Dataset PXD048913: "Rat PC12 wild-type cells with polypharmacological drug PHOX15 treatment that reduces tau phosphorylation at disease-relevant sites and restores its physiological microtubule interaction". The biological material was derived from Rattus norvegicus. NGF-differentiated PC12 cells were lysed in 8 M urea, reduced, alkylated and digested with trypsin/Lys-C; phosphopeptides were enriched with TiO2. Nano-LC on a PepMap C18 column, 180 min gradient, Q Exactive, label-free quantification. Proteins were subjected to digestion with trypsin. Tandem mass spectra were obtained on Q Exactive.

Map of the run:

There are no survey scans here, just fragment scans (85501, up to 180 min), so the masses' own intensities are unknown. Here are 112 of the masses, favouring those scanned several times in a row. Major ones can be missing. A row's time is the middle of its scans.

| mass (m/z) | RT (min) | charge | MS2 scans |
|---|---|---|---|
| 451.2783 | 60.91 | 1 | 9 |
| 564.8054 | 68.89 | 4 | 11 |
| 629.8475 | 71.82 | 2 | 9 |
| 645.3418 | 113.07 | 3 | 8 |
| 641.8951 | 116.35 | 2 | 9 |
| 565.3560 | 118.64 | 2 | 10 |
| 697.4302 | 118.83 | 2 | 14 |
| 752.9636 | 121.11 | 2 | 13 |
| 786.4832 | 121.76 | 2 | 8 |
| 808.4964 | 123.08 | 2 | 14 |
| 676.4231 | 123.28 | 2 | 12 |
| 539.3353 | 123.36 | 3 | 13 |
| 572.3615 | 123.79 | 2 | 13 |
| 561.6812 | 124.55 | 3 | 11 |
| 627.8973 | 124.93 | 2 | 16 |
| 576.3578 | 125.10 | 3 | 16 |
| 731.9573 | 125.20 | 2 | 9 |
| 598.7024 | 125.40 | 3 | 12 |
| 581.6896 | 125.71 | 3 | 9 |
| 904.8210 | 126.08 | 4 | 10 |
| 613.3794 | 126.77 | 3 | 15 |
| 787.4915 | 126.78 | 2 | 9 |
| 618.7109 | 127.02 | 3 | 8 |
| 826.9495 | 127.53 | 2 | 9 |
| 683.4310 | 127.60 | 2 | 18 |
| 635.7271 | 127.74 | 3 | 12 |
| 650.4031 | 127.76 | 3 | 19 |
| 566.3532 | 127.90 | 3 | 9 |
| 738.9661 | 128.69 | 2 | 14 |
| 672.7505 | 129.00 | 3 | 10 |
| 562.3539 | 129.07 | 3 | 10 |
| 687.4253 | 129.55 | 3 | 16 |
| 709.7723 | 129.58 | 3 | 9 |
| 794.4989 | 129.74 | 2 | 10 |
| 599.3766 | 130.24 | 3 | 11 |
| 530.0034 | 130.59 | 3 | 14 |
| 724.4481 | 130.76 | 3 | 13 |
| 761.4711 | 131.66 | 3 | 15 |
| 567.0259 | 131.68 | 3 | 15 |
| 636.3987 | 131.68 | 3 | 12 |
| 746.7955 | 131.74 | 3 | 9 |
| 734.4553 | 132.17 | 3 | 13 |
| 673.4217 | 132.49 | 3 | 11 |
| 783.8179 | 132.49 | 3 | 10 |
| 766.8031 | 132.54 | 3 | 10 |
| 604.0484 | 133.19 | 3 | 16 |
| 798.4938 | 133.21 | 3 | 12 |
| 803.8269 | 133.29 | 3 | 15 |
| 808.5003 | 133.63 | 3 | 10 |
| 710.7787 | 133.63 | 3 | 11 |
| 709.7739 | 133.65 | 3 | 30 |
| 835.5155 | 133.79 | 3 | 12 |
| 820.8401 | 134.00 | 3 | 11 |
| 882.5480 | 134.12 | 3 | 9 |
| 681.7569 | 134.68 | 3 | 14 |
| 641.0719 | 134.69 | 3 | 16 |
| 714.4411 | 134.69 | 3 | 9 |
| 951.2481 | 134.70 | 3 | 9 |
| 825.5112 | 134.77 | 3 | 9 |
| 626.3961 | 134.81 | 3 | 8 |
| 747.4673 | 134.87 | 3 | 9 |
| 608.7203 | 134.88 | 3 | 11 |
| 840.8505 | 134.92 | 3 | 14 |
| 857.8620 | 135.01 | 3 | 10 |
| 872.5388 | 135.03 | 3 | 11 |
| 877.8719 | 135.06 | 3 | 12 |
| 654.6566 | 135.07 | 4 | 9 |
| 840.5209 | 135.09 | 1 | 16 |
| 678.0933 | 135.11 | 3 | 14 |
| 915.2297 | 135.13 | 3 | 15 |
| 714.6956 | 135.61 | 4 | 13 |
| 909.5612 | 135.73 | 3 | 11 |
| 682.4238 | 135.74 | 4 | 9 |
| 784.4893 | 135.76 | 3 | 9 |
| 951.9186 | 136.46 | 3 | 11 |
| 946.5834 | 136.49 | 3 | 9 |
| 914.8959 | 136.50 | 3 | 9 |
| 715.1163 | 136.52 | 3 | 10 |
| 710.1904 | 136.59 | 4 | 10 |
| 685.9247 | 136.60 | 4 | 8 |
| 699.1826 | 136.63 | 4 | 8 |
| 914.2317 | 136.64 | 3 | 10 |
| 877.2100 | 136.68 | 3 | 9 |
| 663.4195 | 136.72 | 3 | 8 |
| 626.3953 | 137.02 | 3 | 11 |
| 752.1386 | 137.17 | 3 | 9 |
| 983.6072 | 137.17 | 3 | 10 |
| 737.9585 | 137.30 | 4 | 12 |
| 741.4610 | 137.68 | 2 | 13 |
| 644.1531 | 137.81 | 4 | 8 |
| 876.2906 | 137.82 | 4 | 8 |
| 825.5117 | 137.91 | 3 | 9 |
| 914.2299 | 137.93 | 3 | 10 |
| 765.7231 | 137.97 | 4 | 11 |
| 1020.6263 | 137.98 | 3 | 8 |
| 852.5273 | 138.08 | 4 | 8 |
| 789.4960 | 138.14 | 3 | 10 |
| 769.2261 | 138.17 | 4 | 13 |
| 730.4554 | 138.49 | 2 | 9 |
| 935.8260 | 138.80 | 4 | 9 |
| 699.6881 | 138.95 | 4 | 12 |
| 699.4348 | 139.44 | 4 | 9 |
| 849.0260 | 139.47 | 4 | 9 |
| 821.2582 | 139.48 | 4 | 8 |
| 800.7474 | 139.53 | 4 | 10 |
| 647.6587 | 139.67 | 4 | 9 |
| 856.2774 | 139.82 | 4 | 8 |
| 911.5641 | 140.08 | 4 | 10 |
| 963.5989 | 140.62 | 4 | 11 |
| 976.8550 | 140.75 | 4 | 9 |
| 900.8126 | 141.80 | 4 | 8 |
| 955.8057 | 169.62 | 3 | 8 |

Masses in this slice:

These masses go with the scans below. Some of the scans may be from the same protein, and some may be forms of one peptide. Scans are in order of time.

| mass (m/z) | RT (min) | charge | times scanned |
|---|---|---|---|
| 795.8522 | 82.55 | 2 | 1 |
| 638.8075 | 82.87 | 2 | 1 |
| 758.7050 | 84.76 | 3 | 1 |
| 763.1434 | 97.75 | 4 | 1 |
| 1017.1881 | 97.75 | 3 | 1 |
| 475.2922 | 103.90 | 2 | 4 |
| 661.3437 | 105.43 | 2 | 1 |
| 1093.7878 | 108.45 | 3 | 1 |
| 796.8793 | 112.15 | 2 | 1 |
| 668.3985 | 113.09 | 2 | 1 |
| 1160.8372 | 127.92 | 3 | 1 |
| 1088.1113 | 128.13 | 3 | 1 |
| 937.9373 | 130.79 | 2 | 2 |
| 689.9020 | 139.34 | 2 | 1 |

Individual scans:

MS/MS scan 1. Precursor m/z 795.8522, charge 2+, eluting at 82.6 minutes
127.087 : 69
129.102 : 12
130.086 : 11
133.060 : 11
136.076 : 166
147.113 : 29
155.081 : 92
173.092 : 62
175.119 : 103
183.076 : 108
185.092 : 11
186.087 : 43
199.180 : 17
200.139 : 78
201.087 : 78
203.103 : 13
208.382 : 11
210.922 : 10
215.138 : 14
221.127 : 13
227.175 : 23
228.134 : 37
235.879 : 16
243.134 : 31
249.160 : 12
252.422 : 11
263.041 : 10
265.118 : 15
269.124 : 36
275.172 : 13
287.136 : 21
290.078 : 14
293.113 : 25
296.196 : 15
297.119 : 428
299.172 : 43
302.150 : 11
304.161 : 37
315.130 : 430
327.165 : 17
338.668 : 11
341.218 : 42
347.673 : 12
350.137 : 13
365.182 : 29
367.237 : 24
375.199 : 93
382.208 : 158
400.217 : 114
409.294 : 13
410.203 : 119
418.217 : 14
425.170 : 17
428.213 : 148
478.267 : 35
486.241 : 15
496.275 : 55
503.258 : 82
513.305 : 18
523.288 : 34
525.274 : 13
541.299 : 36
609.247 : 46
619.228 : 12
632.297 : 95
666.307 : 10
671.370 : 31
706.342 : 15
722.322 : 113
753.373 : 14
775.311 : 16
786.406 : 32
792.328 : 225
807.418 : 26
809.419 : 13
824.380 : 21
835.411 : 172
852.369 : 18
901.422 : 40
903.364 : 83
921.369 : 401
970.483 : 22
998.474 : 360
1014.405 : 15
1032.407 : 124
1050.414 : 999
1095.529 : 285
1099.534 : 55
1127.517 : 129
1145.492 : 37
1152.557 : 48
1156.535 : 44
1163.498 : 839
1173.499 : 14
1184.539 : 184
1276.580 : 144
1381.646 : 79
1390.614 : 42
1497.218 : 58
Peak annotations:
| m/z | ion |
|---|---|
| 175.119 | y1 |
| 304.161 | y2 |
| 375.199 | y3 |
| 503.258 | y4 |
| 632.297 | y5 |
| 792.328 | y6 |
| 921.369 | y7 |
| 1050.414 | y8 |
| 1163.498 | y9 |
| 1276.580 | y10 |
| 1390.614 | y11 |
| 201.087 | b2 |
| 315.130 | b3 |
| 428.213 | b4 |
| 541.299 | b5 |
| 775.311 | y6-NH3 |
| 903.364 | y7-H2O |
| 1032.407 | y8-H2O |
| 1145.492 | y9-H2O |
| 722.322 | y12-H2O 2+ |
| 183.076 | b2-H2O |
| 297.119 | b3-H2O |
| 410.203 | b4-H2O |
| 523.288 | b5-H2O |
| 173.092 | a2 |
| 287.136 | a3 |
| 400.217 | a4 |
| 513.305 | a5 |
| 186.087 | AN internal |
| 199.180 | LL-CO internal |
| 200.139 | NL-CO internal |
| 215.138 | LE-CO internal |
| 227.175 | LL internal |
| 228.134 | NL internal |
| 243.134 | LE internal |
| 290.078 | EC(cam) internal |
| 299.172 | ANL internal |
| 341.218 | NLL internal |
Peptide: EANLLEEC(cam)EQAER - 0.90
Protein: ERO1-like protein alpha (Ero1a, Q8R4A1)

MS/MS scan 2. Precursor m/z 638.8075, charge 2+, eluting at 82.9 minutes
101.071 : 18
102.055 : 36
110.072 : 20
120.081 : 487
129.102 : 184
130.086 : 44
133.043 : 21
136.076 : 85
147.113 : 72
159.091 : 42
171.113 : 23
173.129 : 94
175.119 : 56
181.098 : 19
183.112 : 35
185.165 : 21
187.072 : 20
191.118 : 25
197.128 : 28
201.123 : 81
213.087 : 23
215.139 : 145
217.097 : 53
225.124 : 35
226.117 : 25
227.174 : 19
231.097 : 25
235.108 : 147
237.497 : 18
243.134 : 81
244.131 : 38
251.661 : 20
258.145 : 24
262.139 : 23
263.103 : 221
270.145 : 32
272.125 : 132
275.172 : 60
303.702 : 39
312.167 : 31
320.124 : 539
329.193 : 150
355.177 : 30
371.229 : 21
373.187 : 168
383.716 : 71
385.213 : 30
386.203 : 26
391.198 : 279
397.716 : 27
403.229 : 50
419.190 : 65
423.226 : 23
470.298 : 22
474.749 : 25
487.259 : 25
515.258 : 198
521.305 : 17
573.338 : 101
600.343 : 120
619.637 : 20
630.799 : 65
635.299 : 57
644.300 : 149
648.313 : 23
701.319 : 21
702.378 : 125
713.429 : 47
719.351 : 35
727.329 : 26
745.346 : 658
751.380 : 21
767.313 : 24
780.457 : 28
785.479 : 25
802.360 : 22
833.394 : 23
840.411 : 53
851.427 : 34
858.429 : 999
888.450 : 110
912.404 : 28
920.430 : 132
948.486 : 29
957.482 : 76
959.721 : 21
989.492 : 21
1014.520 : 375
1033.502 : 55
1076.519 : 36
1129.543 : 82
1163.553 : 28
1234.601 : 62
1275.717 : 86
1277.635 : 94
Peak annotations:
| m/z | ion |
|---|---|
| 175.119 | y1 |
| 329.193 | y3 |
| 515.258 | y5 |
| 644.300 | y6 |
| 745.346 | y7 |
| 858.429 | y8 |
| 1014.520 | y10 |
| 1129.543 | y11 |
| 263.103 | b2 |
| 320.124 | b3 |
| 419.190 | b4 |
| 312.167 | y3-NH3 |
| 727.329 | y7-H2O |
| 840.411 | y8-H2O |
| 235.108 | a2 |
| 391.198 | a4 |
| 187.072 | EG internal |
| 197.128 | LT-H2O internal |
| 213.087 | TE-H2O internal |
| 215.139 | LT internal |
| 231.097 | TE internal |
| 272.125 | DGV internal |
| 371.229 | GVLT internal |
| 102.055 | imm(E) |
| 120.081 | imm(F) |
Peptide: FDGVLTEGEGPR - 0.90
Protein: ERO1-like protein alpha (Ero1a, Q8R4A1)

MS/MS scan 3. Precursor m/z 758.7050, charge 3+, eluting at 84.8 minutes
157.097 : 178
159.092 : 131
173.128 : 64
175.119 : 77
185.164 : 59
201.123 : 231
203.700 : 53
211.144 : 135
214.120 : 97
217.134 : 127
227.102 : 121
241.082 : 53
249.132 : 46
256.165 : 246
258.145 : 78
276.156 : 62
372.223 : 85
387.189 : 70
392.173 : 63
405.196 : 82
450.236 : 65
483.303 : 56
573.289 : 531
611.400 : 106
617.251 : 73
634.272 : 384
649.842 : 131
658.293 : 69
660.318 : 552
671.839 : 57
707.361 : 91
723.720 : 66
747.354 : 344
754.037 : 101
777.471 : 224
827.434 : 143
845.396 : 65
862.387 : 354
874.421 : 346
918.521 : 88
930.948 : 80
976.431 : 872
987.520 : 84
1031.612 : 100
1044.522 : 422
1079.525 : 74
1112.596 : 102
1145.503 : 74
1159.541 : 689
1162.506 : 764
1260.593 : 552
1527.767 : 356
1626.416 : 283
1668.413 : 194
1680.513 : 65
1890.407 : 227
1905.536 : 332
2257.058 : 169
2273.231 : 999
Peak annotations:
| m/z | ion |
|---|---|
| 175.119 | y1 |
| 392.173 | y3 |
| 634.272 | y5 |
| 747.354 | y6 |
| 862.387 | y7 |
| 976.431 | y8 |
| 1162.506 | y9 |
| 214.120 | b2 |
| 483.303 | b4 |
| 611.400 | b5 |
| 1112.596 | b9 |
| 649.842 | b10 2+ |
| 1527.767 | b12 |
| 617.251 | y5-NH3 |
| 1079.525 | y17-NH3 2+ |
| 159.092 | imm(W) |
Peptide: VNLRKPC(cam)PFWNDINQC(cam)GR - 0.99
Protein: ERO1-like protein alpha (Ero1a, Q8R4A1)

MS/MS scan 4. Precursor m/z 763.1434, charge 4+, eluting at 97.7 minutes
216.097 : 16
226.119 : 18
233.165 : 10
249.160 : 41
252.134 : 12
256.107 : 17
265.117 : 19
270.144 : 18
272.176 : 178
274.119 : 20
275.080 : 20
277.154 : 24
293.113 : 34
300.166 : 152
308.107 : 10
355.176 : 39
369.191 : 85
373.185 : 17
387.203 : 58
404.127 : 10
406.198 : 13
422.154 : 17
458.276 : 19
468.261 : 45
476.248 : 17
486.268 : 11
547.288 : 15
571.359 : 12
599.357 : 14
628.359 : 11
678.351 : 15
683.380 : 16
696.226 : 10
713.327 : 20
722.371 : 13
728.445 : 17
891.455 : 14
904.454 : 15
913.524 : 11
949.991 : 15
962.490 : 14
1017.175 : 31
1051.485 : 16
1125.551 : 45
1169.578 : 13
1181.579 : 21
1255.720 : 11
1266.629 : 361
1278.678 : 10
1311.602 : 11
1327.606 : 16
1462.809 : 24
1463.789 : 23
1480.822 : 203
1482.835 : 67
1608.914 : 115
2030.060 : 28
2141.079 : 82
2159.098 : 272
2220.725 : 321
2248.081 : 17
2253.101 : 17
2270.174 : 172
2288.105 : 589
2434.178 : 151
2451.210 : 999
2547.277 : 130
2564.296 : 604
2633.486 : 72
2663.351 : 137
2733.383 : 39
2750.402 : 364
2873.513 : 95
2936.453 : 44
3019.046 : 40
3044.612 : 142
Peak annotations:
| m/z | ion |
|---|---|
| 476.248 | y5 |
| 547.288 | y6 |
| 913.524 | y9 |
| 1255.720 | y12 |
| 628.359 | y12 2+ |
| 1480.822 | y14 |
| 1608.914 | y15 |
| 2030.060 | y18 |
| 2159.098 | y19 |
| 2288.105 | y20 |
| 2451.210 | y21 |
| 2564.296 | y22 |
| 2663.351 | y23 |
| 2750.402 | y24 |
| 2936.453 | y25 |
| 300.166 | b2 |
| 387.203 | b3 |
| 486.268 | b4 |
| 599.357 | b5 |
| 891.455 | b7 |
| 683.380 | y13-H2O 2+ |
| 1462.809 | y14-H2O |
| 1463.789 | y14-NH3 |
| 949.991 | y17-NH3 2+ |
| 2141.079 | y19-H2O |
| 2270.174 | y20-H2O |
| 2434.178 | y21-NH3 |
| 2547.277 | y22-NH3 |
| 2733.383 | y24-NH3 |
| 369.191 | b3-H2O |
| 468.261 | b4-H2O |
| 1278.678 | b21-H2O 2+ |
| 272.176 | a2 |
| 458.276 | a4 |
| 571.359 | a5 |
| 216.097 | ASG internal |
| 226.119 | PQ internal |
| 249.160 | IY-CO internal |
| 256.107 | WS-H2O internal |
| 265.117 | YE-CO internal |
| 274.119 | WS internal |
| 275.080 | NC(cam) internal |
| 277.154 | IY internal |
| 293.113 | YE internal |
| 308.107 | C(cam)F internal |
| 355.176 | WSV-H2O internal |
| 373.185 | WSV internal |
| 406.198 | IYE internal |
| 422.154 | YEE internal |
Peptide: IWSVIYEENC(cam)FKPQTIQRPLASGQGK - 0.99
Protein: ERO1-like protein alpha (Ero1a, Q8R4A1)

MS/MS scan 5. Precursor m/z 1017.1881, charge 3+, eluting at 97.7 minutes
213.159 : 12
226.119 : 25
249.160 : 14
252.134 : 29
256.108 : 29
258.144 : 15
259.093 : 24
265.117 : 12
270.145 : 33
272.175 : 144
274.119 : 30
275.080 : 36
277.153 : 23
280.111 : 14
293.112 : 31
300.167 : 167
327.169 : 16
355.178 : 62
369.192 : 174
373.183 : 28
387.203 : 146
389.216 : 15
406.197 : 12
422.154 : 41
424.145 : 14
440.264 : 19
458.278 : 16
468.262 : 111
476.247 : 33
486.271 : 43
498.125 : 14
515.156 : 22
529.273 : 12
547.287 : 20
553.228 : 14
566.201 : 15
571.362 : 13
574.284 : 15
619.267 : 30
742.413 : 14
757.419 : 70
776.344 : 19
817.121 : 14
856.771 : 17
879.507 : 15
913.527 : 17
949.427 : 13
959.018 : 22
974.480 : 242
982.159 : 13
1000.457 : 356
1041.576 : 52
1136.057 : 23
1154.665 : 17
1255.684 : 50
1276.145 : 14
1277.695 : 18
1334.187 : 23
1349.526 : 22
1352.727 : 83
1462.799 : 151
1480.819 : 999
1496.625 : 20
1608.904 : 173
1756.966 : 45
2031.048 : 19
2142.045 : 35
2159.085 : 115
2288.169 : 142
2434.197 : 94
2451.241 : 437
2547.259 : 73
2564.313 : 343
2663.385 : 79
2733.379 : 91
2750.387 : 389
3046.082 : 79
The same neutral mass as scan 4, in a different charge state and at about the same time. Shared peaks include that scan's y9, y14, y15, y19, y21, y22, y23 and y24.
Peak annotations:
| m/z | ion |
|---|---|
| 389.216 | y4 |
| 476.247 | y5 |
| 547.287 | y6 |
| 757.419 | y8 |
| 913.527 | y9 |
| 1041.576 | y10 |
| 1154.665 | y11 |
| 1480.819 | y14 |
| 1608.904 | y15 |
| 2159.085 | y19 |
| 2288.169 | y20 |
| 2451.241 | y21 |
| 2564.313 | y22 |
| 2663.385 | y23 |
| 2750.387 | y24 |
| 300.167 | b2 |
| 387.203 | b3 |
| 486.271 | b4 |
| 529.273 | y6-H2O |
| 1462.799 | y14-H2O |
| 2142.045 | y19-NH3 |
| 1136.057 | y20-NH3 2+ |
| 2434.197 | y21-NH3 |
| 2547.259 | y22-NH3 |
| 2733.379 | y24-NH3 |
| 369.192 | b3-H2O |
| 468.262 | b4-H2O |
| 272.175 | a2 |
| 458.278 | a4 |
| 213.159 | VI internal |
| 226.119 | PQ internal |
| 249.160 | IY-CO internal |
| 256.108 | WS-H2O internal |
| 259.093 | EE internal |
| 265.117 | YE-CO internal |
| 274.119 | WS internal |
| 275.080 | NC(cam) internal |
| 277.153 | IY internal |
| 293.112 | YE internal |
| 327.169 | PQT internal |
| 406.197 | IYE internal |
| 422.154 | YEE internal |
Peptide: IWSVIYEENC(cam)FKPQTIQRPLASGQGK - 0.99
Protein: ERO1-like protein alpha (Ero1a, Q8R4A1)

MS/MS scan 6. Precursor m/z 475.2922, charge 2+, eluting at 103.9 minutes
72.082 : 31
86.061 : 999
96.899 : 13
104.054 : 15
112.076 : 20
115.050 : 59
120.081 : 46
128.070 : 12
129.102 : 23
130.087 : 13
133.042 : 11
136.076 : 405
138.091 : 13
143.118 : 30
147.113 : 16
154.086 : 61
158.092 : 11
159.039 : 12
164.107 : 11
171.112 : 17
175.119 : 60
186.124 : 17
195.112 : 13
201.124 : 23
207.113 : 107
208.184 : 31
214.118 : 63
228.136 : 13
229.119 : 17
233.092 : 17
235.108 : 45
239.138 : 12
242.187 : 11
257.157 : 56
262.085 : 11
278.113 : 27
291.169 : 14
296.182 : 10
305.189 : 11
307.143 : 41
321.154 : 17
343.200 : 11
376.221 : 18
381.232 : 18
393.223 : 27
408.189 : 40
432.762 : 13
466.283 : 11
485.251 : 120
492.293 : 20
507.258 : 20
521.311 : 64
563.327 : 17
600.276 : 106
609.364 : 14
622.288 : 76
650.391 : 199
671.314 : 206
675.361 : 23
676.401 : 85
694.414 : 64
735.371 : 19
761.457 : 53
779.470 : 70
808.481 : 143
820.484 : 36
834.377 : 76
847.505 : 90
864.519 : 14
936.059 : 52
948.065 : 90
Peak annotations: none made
Peptide: unassigned

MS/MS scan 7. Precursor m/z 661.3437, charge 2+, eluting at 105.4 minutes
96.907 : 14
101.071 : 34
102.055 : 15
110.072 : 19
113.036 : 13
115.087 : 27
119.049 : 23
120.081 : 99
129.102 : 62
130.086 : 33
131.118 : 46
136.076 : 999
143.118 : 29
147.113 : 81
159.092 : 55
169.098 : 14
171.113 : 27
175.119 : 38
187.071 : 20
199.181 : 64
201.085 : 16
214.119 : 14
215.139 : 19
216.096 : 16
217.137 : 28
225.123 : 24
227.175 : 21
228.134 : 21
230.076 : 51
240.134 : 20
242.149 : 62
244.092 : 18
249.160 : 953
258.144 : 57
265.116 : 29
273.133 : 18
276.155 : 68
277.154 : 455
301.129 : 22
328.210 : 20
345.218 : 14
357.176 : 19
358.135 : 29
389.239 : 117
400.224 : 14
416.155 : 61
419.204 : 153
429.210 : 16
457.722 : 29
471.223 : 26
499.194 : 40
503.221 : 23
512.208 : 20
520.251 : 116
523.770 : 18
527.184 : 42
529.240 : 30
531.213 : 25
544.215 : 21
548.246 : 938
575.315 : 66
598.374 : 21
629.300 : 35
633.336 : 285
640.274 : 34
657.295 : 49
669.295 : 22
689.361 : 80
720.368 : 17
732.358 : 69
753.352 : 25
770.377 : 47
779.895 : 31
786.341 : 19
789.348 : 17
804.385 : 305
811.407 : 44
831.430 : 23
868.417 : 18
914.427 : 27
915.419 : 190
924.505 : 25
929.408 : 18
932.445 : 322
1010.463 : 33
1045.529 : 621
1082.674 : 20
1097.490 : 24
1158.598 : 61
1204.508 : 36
Peak annotations:
| m/z | ion |
|---|---|
| 147.113 | y1 |
| 276.155 | y2 |
| 389.239 | y3 |
| 575.315 | y4 |
| 689.361 | y5 |
| 804.385 | y6 |
| 932.445 | y7 |
| 1045.529 | y8 |
| 277.154 | b2 |
| 129.102 | y1-H2O |
| 130.086 | y1-NH3 |
| 258.144 | y2-H2O |
| 914.427 | y7-H2O |
| 457.722 | y7-H2O 2+ |
| 249.160 | a2 |
| 199.181 | LL-CO internal |
| 216.096 | QD-CO internal |
| 227.175 | LL internal |
| 230.076 | DN internal |
| 242.149 | LQ internal |
| 244.092 | QD internal |
| 273.133 | NW-CO internal |
| 301.129 | NW internal |
| 357.176 | LQD internal |
| 358.135 | QDN internal |
| 416.155 | DNW internal |
| 429.210 | WLE internal |
| 529.240 | DNWL internal |
| 544.215 | QDNW internal |
| 101.071 | imm(Q) |
| 102.055 | imm(E) |
| 136.076 | imm(Y) |
| 159.092 | imm(W) |
Peptide: YLLQDNWLEK - 0.99
Protein: ERO1-like protein alpha (Ero1a, Q8R4A1)

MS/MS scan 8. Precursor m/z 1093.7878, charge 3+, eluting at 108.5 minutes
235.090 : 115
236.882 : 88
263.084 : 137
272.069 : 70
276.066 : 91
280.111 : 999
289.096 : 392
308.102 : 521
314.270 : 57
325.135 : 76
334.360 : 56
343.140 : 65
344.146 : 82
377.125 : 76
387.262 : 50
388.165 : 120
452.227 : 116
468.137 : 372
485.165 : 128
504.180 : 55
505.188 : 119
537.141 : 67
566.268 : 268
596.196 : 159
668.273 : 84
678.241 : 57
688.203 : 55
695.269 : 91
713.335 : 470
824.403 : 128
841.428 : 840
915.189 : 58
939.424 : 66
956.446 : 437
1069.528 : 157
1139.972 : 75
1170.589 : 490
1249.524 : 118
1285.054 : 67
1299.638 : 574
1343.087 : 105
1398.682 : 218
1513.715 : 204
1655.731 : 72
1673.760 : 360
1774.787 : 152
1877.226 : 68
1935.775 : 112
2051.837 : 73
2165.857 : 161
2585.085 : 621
Peak annotations:
| m/z | ion |
|---|---|
| 452.227 | y3 |
| 566.268 | y4 |
| 713.335 | y5 |
| 841.428 | y6 |
| 956.446 | y7 |
| 1069.528 | y8 |
| 1170.589 | y9 |
| 1299.638 | y10 |
| 1398.682 | y11 |
| 1513.715 | y12 |
| 1673.760 | y13 |
| 1774.787 | y14 |
| 1249.524 | y20 2+ |
| 2585.085 | y21 |
| 308.102 | b2 |
| 468.137 | b3 |
| 596.196 | b4 |
| 695.269 | b5 |
| 824.403 | y6-NH3 |
| 939.424 | y7-NH3 |
| 1655.731 | y13-H2O |
| 678.241 | b5-NH3 |
| 280.111 | a2 |
| 276.066 | DC(cam) internal |
| 289.096 | C(cam)Q internal |
| 344.146 | LDD internal |
| 388.165 | C(cam)QV internal |
| 537.141 | DC(cam)TC(cam) internal |
Peptide: C(cam)FC(cam)QVSGYLDDC(cam)TC(cam)DVETIDKFNNYR - 0.99
Protein: ERO1-like protein alpha (Ero1a, Q8R4A1)

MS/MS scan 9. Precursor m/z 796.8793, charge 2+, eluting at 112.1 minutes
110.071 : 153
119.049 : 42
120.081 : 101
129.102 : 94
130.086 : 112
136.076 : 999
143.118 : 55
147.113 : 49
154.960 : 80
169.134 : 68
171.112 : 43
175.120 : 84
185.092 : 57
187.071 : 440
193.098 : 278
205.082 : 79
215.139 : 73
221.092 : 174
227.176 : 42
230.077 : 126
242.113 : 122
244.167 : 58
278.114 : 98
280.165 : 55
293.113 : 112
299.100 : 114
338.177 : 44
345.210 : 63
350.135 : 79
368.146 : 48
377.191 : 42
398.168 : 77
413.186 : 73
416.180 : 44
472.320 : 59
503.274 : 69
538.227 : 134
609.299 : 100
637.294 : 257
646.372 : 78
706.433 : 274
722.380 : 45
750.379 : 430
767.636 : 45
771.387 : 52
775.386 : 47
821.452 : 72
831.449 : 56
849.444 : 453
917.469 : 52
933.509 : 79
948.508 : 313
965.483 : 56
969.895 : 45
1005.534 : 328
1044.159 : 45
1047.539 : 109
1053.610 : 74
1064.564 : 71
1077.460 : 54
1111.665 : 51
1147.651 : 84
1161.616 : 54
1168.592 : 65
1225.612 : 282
Peak annotations:
| m/z | ion |
|---|---|
| 205.082 | y2 |
| 368.146 | y3 |
| 538.227 | b5 |
| 637.294 | b6 |
| 750.379 | b7 |
| 849.444 | b8 |
| 948.508 | b9 |
| 1005.534 | b10 |
| 503.274 | b10 2+ |
| 1168.592 | b11 |
| 1225.612 | b12 |
| 187.071 | y2-H2O |
| 350.135 | y3-H2O |
| 831.449 | b8-H2O |
| 609.299 | a6 |
| 722.380 | a7 |
| 821.452 | a8 |
| 193.098 | GY-CO internal |
| 221.092 | GY internal |
| 278.114 | GYG internal |
| 293.113 | YE internal |
| 110.071 | imm(H) |
| 136.076 | imm(Y) |
Peptide: DLDHGVLVVGYGYEG - 0.90
Protein: Procathepsin L (Ctsl, P07154)

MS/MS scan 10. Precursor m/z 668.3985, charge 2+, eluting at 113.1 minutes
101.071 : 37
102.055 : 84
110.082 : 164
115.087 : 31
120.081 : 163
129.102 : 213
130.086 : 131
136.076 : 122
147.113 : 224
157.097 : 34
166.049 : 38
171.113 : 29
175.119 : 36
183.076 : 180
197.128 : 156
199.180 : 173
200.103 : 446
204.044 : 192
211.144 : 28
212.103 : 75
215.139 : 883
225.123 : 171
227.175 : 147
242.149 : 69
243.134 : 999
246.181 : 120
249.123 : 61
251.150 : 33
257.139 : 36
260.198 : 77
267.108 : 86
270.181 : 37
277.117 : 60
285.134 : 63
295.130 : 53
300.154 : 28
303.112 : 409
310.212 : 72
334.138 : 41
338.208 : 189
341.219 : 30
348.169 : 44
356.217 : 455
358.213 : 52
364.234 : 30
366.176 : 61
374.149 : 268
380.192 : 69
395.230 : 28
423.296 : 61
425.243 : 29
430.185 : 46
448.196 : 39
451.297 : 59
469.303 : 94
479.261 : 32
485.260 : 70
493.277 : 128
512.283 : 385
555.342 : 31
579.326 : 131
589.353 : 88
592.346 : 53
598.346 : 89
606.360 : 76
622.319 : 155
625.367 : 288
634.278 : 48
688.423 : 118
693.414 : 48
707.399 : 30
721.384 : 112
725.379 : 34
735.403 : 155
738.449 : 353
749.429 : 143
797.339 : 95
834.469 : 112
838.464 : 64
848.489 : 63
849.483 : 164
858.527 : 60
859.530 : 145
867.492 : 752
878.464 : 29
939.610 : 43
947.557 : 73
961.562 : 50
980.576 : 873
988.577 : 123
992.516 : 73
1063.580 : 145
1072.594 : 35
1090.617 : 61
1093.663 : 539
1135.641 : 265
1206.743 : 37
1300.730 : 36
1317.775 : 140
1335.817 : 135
Peak annotations:
| m/z | ion |
|---|---|
| 147.113 | y1 |
| 246.181 | y2 |
| 512.283 | y4 |
| 625.367 | y5 |
| 738.449 | y6 |
| 867.492 | y7 |
| 980.576 | y8 |
| 1093.663 | y9 |
| 1206.743 | y10 |
| 243.134 | b2 |
| 356.217 | b3 |
| 469.303 | b4 |
| 598.346 | b5 |
| 961.562 | b8 |
| 1090.617 | b9 |
| 129.102 | y1-H2O |
| 130.086 | y1-NH3 |
| 849.483 | y7-H2O |
| 425.243 | y7-H2O 2+ |
| 225.123 | b2-H2O |
| 338.208 | b3-H2O |
| 451.297 | b4-H2O |
| 693.414 | b6-H2O |
| 1072.594 | b9-H2O |
| 102.055 | a1 |
| 215.139 | a2 |
| 199.180 | LL-CO internal |
| 227.175 | LL internal |
| 251.150 | LH internal |
| 267.108 | HE internal |
| 348.169 | HEV-H2O internal |
| 364.234 | ILH internal |
| 366.176 | HEV internal |
| 380.192 | LHE internal |
| 479.261 | LHEV internal |
| 493.277 | EILH internal |
Peptide: ELLLEILHEVK - 0.99
Protein: ERO1-like protein alpha (Ero1a, Q8R4A1)
Likely also present: HFYWYLTNEGIQYLR (3+, m/z 668.33): y1 175.119, b2 285.134, b3 448.196, y4 579.326, b4 634.278, y6 749.429, b5 797.339, y8 992.516

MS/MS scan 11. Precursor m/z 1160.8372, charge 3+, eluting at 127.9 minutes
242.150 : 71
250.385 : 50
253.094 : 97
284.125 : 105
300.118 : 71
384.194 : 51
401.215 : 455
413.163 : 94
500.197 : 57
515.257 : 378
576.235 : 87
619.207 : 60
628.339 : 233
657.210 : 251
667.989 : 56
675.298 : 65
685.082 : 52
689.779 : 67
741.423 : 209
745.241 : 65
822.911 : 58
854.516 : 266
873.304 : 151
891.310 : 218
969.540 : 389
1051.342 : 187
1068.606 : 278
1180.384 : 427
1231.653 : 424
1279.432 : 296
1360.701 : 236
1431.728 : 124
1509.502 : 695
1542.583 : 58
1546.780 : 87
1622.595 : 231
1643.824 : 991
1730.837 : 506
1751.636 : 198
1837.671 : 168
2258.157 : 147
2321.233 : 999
Peak annotations:
| m/z | ion |
|---|---|
| 401.215 | y3 |
| 515.257 | y4 |
| 628.339 | y5 |
| 741.423 | y6 |
| 854.516 | y7 |
| 969.540 | y8 |
| 1068.606 | y9 |
| 1231.653 | y10 |
| 1360.701 | y11 |
| 1431.728 | y12 |
| 1546.780 | y13 |
| 1643.824 | y14 |
| 1730.837 | y15 |
| 253.094 | b2 |
| 657.210 | b6 |
| 891.310 | b8 |
| 1051.342 | b9 |
| 1180.384 | b10 |
| 1279.432 | b11 |
| 1509.502 | b13 |
| 1622.595 | b14 |
| 1837.671 | b16 |
| 384.194 | y3-NH3 |
| 873.304 | b8-H2O |
| 242.150 | IQ internal |
| 284.125 | PDA internal |
| 300.118 | SPD internal |
| 413.163 | PDAE internal |
| 675.298 | PDAEYV internal |
Peptide: HDDSSDSFC(cam)EVDDIQSPDAEYVDLLLNPER - 0.99
Protein: ERO1-like protein alpha (Ero1a, Q8R4A1)

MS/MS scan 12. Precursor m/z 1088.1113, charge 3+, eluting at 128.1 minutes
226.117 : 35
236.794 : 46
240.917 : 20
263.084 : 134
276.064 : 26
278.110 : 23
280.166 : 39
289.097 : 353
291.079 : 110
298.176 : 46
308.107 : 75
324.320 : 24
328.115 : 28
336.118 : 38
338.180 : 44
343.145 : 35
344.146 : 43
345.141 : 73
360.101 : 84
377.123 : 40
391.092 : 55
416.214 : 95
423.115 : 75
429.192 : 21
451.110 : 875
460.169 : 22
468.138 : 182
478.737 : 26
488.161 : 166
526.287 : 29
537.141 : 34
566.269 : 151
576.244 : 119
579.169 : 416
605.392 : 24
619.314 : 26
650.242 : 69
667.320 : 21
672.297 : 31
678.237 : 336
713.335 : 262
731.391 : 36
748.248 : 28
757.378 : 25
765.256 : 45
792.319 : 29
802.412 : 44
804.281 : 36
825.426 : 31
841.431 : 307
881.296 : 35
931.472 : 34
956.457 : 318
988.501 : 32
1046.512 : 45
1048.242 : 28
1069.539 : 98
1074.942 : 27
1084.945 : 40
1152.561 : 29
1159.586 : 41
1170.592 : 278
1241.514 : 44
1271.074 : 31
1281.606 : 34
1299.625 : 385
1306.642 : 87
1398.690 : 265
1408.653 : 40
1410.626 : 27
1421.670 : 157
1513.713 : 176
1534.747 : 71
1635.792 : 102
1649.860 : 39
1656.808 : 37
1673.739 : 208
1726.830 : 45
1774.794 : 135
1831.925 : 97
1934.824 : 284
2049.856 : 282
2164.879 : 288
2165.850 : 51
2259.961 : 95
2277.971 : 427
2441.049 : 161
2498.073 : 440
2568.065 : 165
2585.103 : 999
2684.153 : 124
Against scan 8, this peptide measures about 17.03 Da lighter. Recurring here: scan 8's y8, y9, y10, y11, y12, y13, y14 and y21. Moved by the same mass: scan 8's b2 to 291.079, b3 to 451.110, b4 to 579.169, b5 to 678.237.
Peak annotations:
| m/z | ion |
|---|---|
| 338.180 | y2 |
| 566.269 | y4 |
| 713.335 | y5 |
| 841.431 | y6 |
| 956.457 | y7 |
| 478.737 | y7 2+ |
| 1069.539 | y8 |
| 1170.592 | y9 |
| 1299.625 | y10 |
| 1398.690 | y11 |
| 1513.713 | y12 |
| 757.378 | y12 2+ |
| 1673.739 | y13 |
| 1774.794 | y14 |
| 1934.824 | y15 |
| 2049.856 | y16 |
| 2164.879 | y17 |
| 2277.971 | y18 |
| 2441.049 | y19 |
| 2498.073 | y20 |
| 2585.103 | y21 |
| 2684.153 | y22 |
| 291.079 | b2 |
| 451.110 | b3 |
| 579.169 | b4 |
| 678.237 | b5 |
| 765.256 | b6 |
| 1152.561 | y9-H2O |
| 1281.606 | y10-H2O |
| 2259.961 | y18-H2O |
| 2568.065 | y21-NH3 |
| 748.248 | b6-NH3 |
| 804.281 | b7-H2O |
| 263.084 | a2 |
| 423.115 | a3 |
| 650.242 | a5 |
| 276.064 | DC(cam) internal |
| 289.097 | C(cam)Q internal |
| 308.107 | FC(cam) internal |
| 344.146 | LDD internal |
| 391.092 | DDC(cam) internal |
| 537.141 | DC(cam)TC(cam) internal |
Peptide: C(pyrocam)FC(cam)QVSGYLDDC(cam)TC(cam)DVETIDKFNNYR - 0.75; alternatively other - 0.25
Protein: ERO1-like protein alpha (Ero1a, Q8R4A1), if the peptide is right

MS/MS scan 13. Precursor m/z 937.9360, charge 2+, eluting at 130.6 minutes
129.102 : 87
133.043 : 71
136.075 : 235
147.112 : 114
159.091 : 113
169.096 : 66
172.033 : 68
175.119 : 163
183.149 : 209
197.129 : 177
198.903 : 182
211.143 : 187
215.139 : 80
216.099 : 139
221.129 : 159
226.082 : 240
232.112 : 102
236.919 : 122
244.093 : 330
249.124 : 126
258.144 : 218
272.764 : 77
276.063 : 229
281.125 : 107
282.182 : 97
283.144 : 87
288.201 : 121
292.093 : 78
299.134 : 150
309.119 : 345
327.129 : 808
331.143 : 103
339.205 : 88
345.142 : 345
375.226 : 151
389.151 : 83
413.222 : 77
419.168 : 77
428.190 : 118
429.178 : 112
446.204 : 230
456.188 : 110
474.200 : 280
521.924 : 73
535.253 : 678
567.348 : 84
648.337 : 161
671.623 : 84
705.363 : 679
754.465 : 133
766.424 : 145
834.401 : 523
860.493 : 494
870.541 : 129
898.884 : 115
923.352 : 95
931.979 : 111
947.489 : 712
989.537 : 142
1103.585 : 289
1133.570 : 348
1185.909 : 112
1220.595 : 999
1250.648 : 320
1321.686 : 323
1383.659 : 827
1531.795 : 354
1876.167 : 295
Peak annotations:
| m/z | ion |
|---|---|
| 147.112 | y1 |
| 375.226 | y3 |
| 535.253 | y4 |
| 648.337 | y5 |
| 705.363 | y6 |
| 834.401 | y7 |
| 947.489 | y8 |
| 1133.570 | y9 |
| 1220.595 | y10 |
| 1383.659 | y11 |
| 244.093 | b2 |
| 345.142 | b3 |
| 129.102 | y1-H2O |
| 258.144 | y2-H2O |
| 226.082 | b2-H2O |
| 327.129 | b3-H2O |
| 474.200 | b4-H2O |
| 216.099 | a2 |
| 221.129 | TF-CO internal |
| 249.124 | TF internal |
| 331.143 | GLC(cam) internal |
| 389.151 | C(cam)VE internal |
| 133.043 | imm(C(cam)) |
| 136.075 | imm(Y) |
| 159.091 | imm(W) |
Peptide: ENTFYSWLEGLC(cam)VEK - 0.99
Protein: ERO1-like protein alpha (Ero1a, Q8R4A1)

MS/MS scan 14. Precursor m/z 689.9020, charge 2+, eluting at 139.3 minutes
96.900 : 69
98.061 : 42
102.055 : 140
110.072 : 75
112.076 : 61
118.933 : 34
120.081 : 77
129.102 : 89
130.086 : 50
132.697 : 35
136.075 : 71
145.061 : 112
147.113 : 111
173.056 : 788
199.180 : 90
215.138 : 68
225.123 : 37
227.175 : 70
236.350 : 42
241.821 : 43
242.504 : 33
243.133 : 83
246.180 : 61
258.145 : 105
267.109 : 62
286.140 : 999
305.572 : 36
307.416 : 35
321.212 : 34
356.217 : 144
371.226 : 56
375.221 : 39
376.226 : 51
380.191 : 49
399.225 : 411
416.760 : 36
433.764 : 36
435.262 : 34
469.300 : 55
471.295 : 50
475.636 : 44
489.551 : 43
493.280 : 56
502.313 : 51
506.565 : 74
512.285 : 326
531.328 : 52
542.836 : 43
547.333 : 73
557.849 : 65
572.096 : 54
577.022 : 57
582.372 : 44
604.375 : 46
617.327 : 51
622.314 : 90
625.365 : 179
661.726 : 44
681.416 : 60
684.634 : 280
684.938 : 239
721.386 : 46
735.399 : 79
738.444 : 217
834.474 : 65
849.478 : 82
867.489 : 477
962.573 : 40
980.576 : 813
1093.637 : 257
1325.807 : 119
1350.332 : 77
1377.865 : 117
Against scan 10, this peptide measures about 43.01 Da heavier. The peaks in common include that scan's y1, y2, y4, y5, y6, y7 and y8. Moved by the same mass: that scan's b2 to 286.140, b3 to 399.225.
Peak annotations:
| m/z | ion |
|---|---|
| 147.113 | y1 |
| 246.180 | y2 |
| 375.221 | y3 |
| 512.285 | y4 |
| 625.365 | y5 |
| 738.444 | y6 |
| 867.489 | y7 |
| 980.576 | y8 |
| 547.333 | y9 2+ |
| 173.056 | b1 |
| 286.140 | b2 |
| 399.225 | b3 |
| 129.102 | y1-H2O |
| 130.086 | y1-NH3 |
| 849.478 | y7-H2O |
| 962.573 | y8-H2O |
| 145.061 | a1 |
| 258.145 | a2 |
| 371.226 | a3 |
| 199.180 | LL-CO internal |
| 215.138 | LE-CO internal |
| 225.123 | LE-H2O internal |
| 227.175 | LL internal |
| 243.133 | LE internal |
| 267.109 | HE internal |
| 356.217 | LLE internal |
| 380.191 | LHE internal |
| 469.300 | LLLE internal |
| 102.055 | imm(E) |
| 110.072 | imm(H) |
Peptide: (carb)-ELLLEILHEVK - 0.90
Protein: ERO1-like protein alpha (Ero1a, Q8R4A1)

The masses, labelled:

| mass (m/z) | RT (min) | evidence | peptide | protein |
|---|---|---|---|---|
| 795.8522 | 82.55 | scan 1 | EANLLEEC(cam)EQAER | Ero1a |
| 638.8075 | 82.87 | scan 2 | FDGVLTEGEGPR | Ero1a |
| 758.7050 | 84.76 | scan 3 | VNLRKPC(cam)PFWNDINQC(cam)GR | Ero1a |
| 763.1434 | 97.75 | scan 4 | IWSVIYEENC(cam)FKPQTIQRPLASGQGK | Ero1a |
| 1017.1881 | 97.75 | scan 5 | IWSVIYEENC(cam)FKPQTIQRPLASGQGK | Ero1a |
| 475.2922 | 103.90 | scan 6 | unlabelled | - |
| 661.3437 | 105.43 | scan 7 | YLLQDNWLEK | Ero1a |
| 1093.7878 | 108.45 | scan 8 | C(cam)FC(cam)QVSGYLDDC(cam)TC(cam)DVETIDKFNNYR | Ero1a |
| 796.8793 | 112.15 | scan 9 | DLDHGVLVVGYGYEG | Ctsl |
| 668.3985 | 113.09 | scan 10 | ELLLEILHEVK | Ero1a |
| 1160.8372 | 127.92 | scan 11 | HDDSSDSFC(cam)EVDDIQSPDAEYVDLLLNPER | Ero1a |
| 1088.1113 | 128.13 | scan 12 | C(pyrocam)FC(cam)QVSGYLDDC(cam)TC(cam)DVETIDKFNNYR (uncertain) | Ero1a, if the peptide is right |
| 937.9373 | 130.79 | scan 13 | ENTFYSWLEGLC(cam)VEK | Ero1a |
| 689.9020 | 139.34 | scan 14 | (carb)-ELLLEILHEVK | Ero1a |

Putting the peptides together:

- Scans 1, 2, 3, 4, 5, 7, 8, 10, 11, 13 and 14: 9 peptides of ERO1-like protein alpha (Ero1a, Q8R4A1). These scans cover residues 35-60, 79-96, 123-135, 157-186, 198-223, 226-240, 262-271, 284-295 and 338-348 of its 464 residues. Scan 12 may belong here too.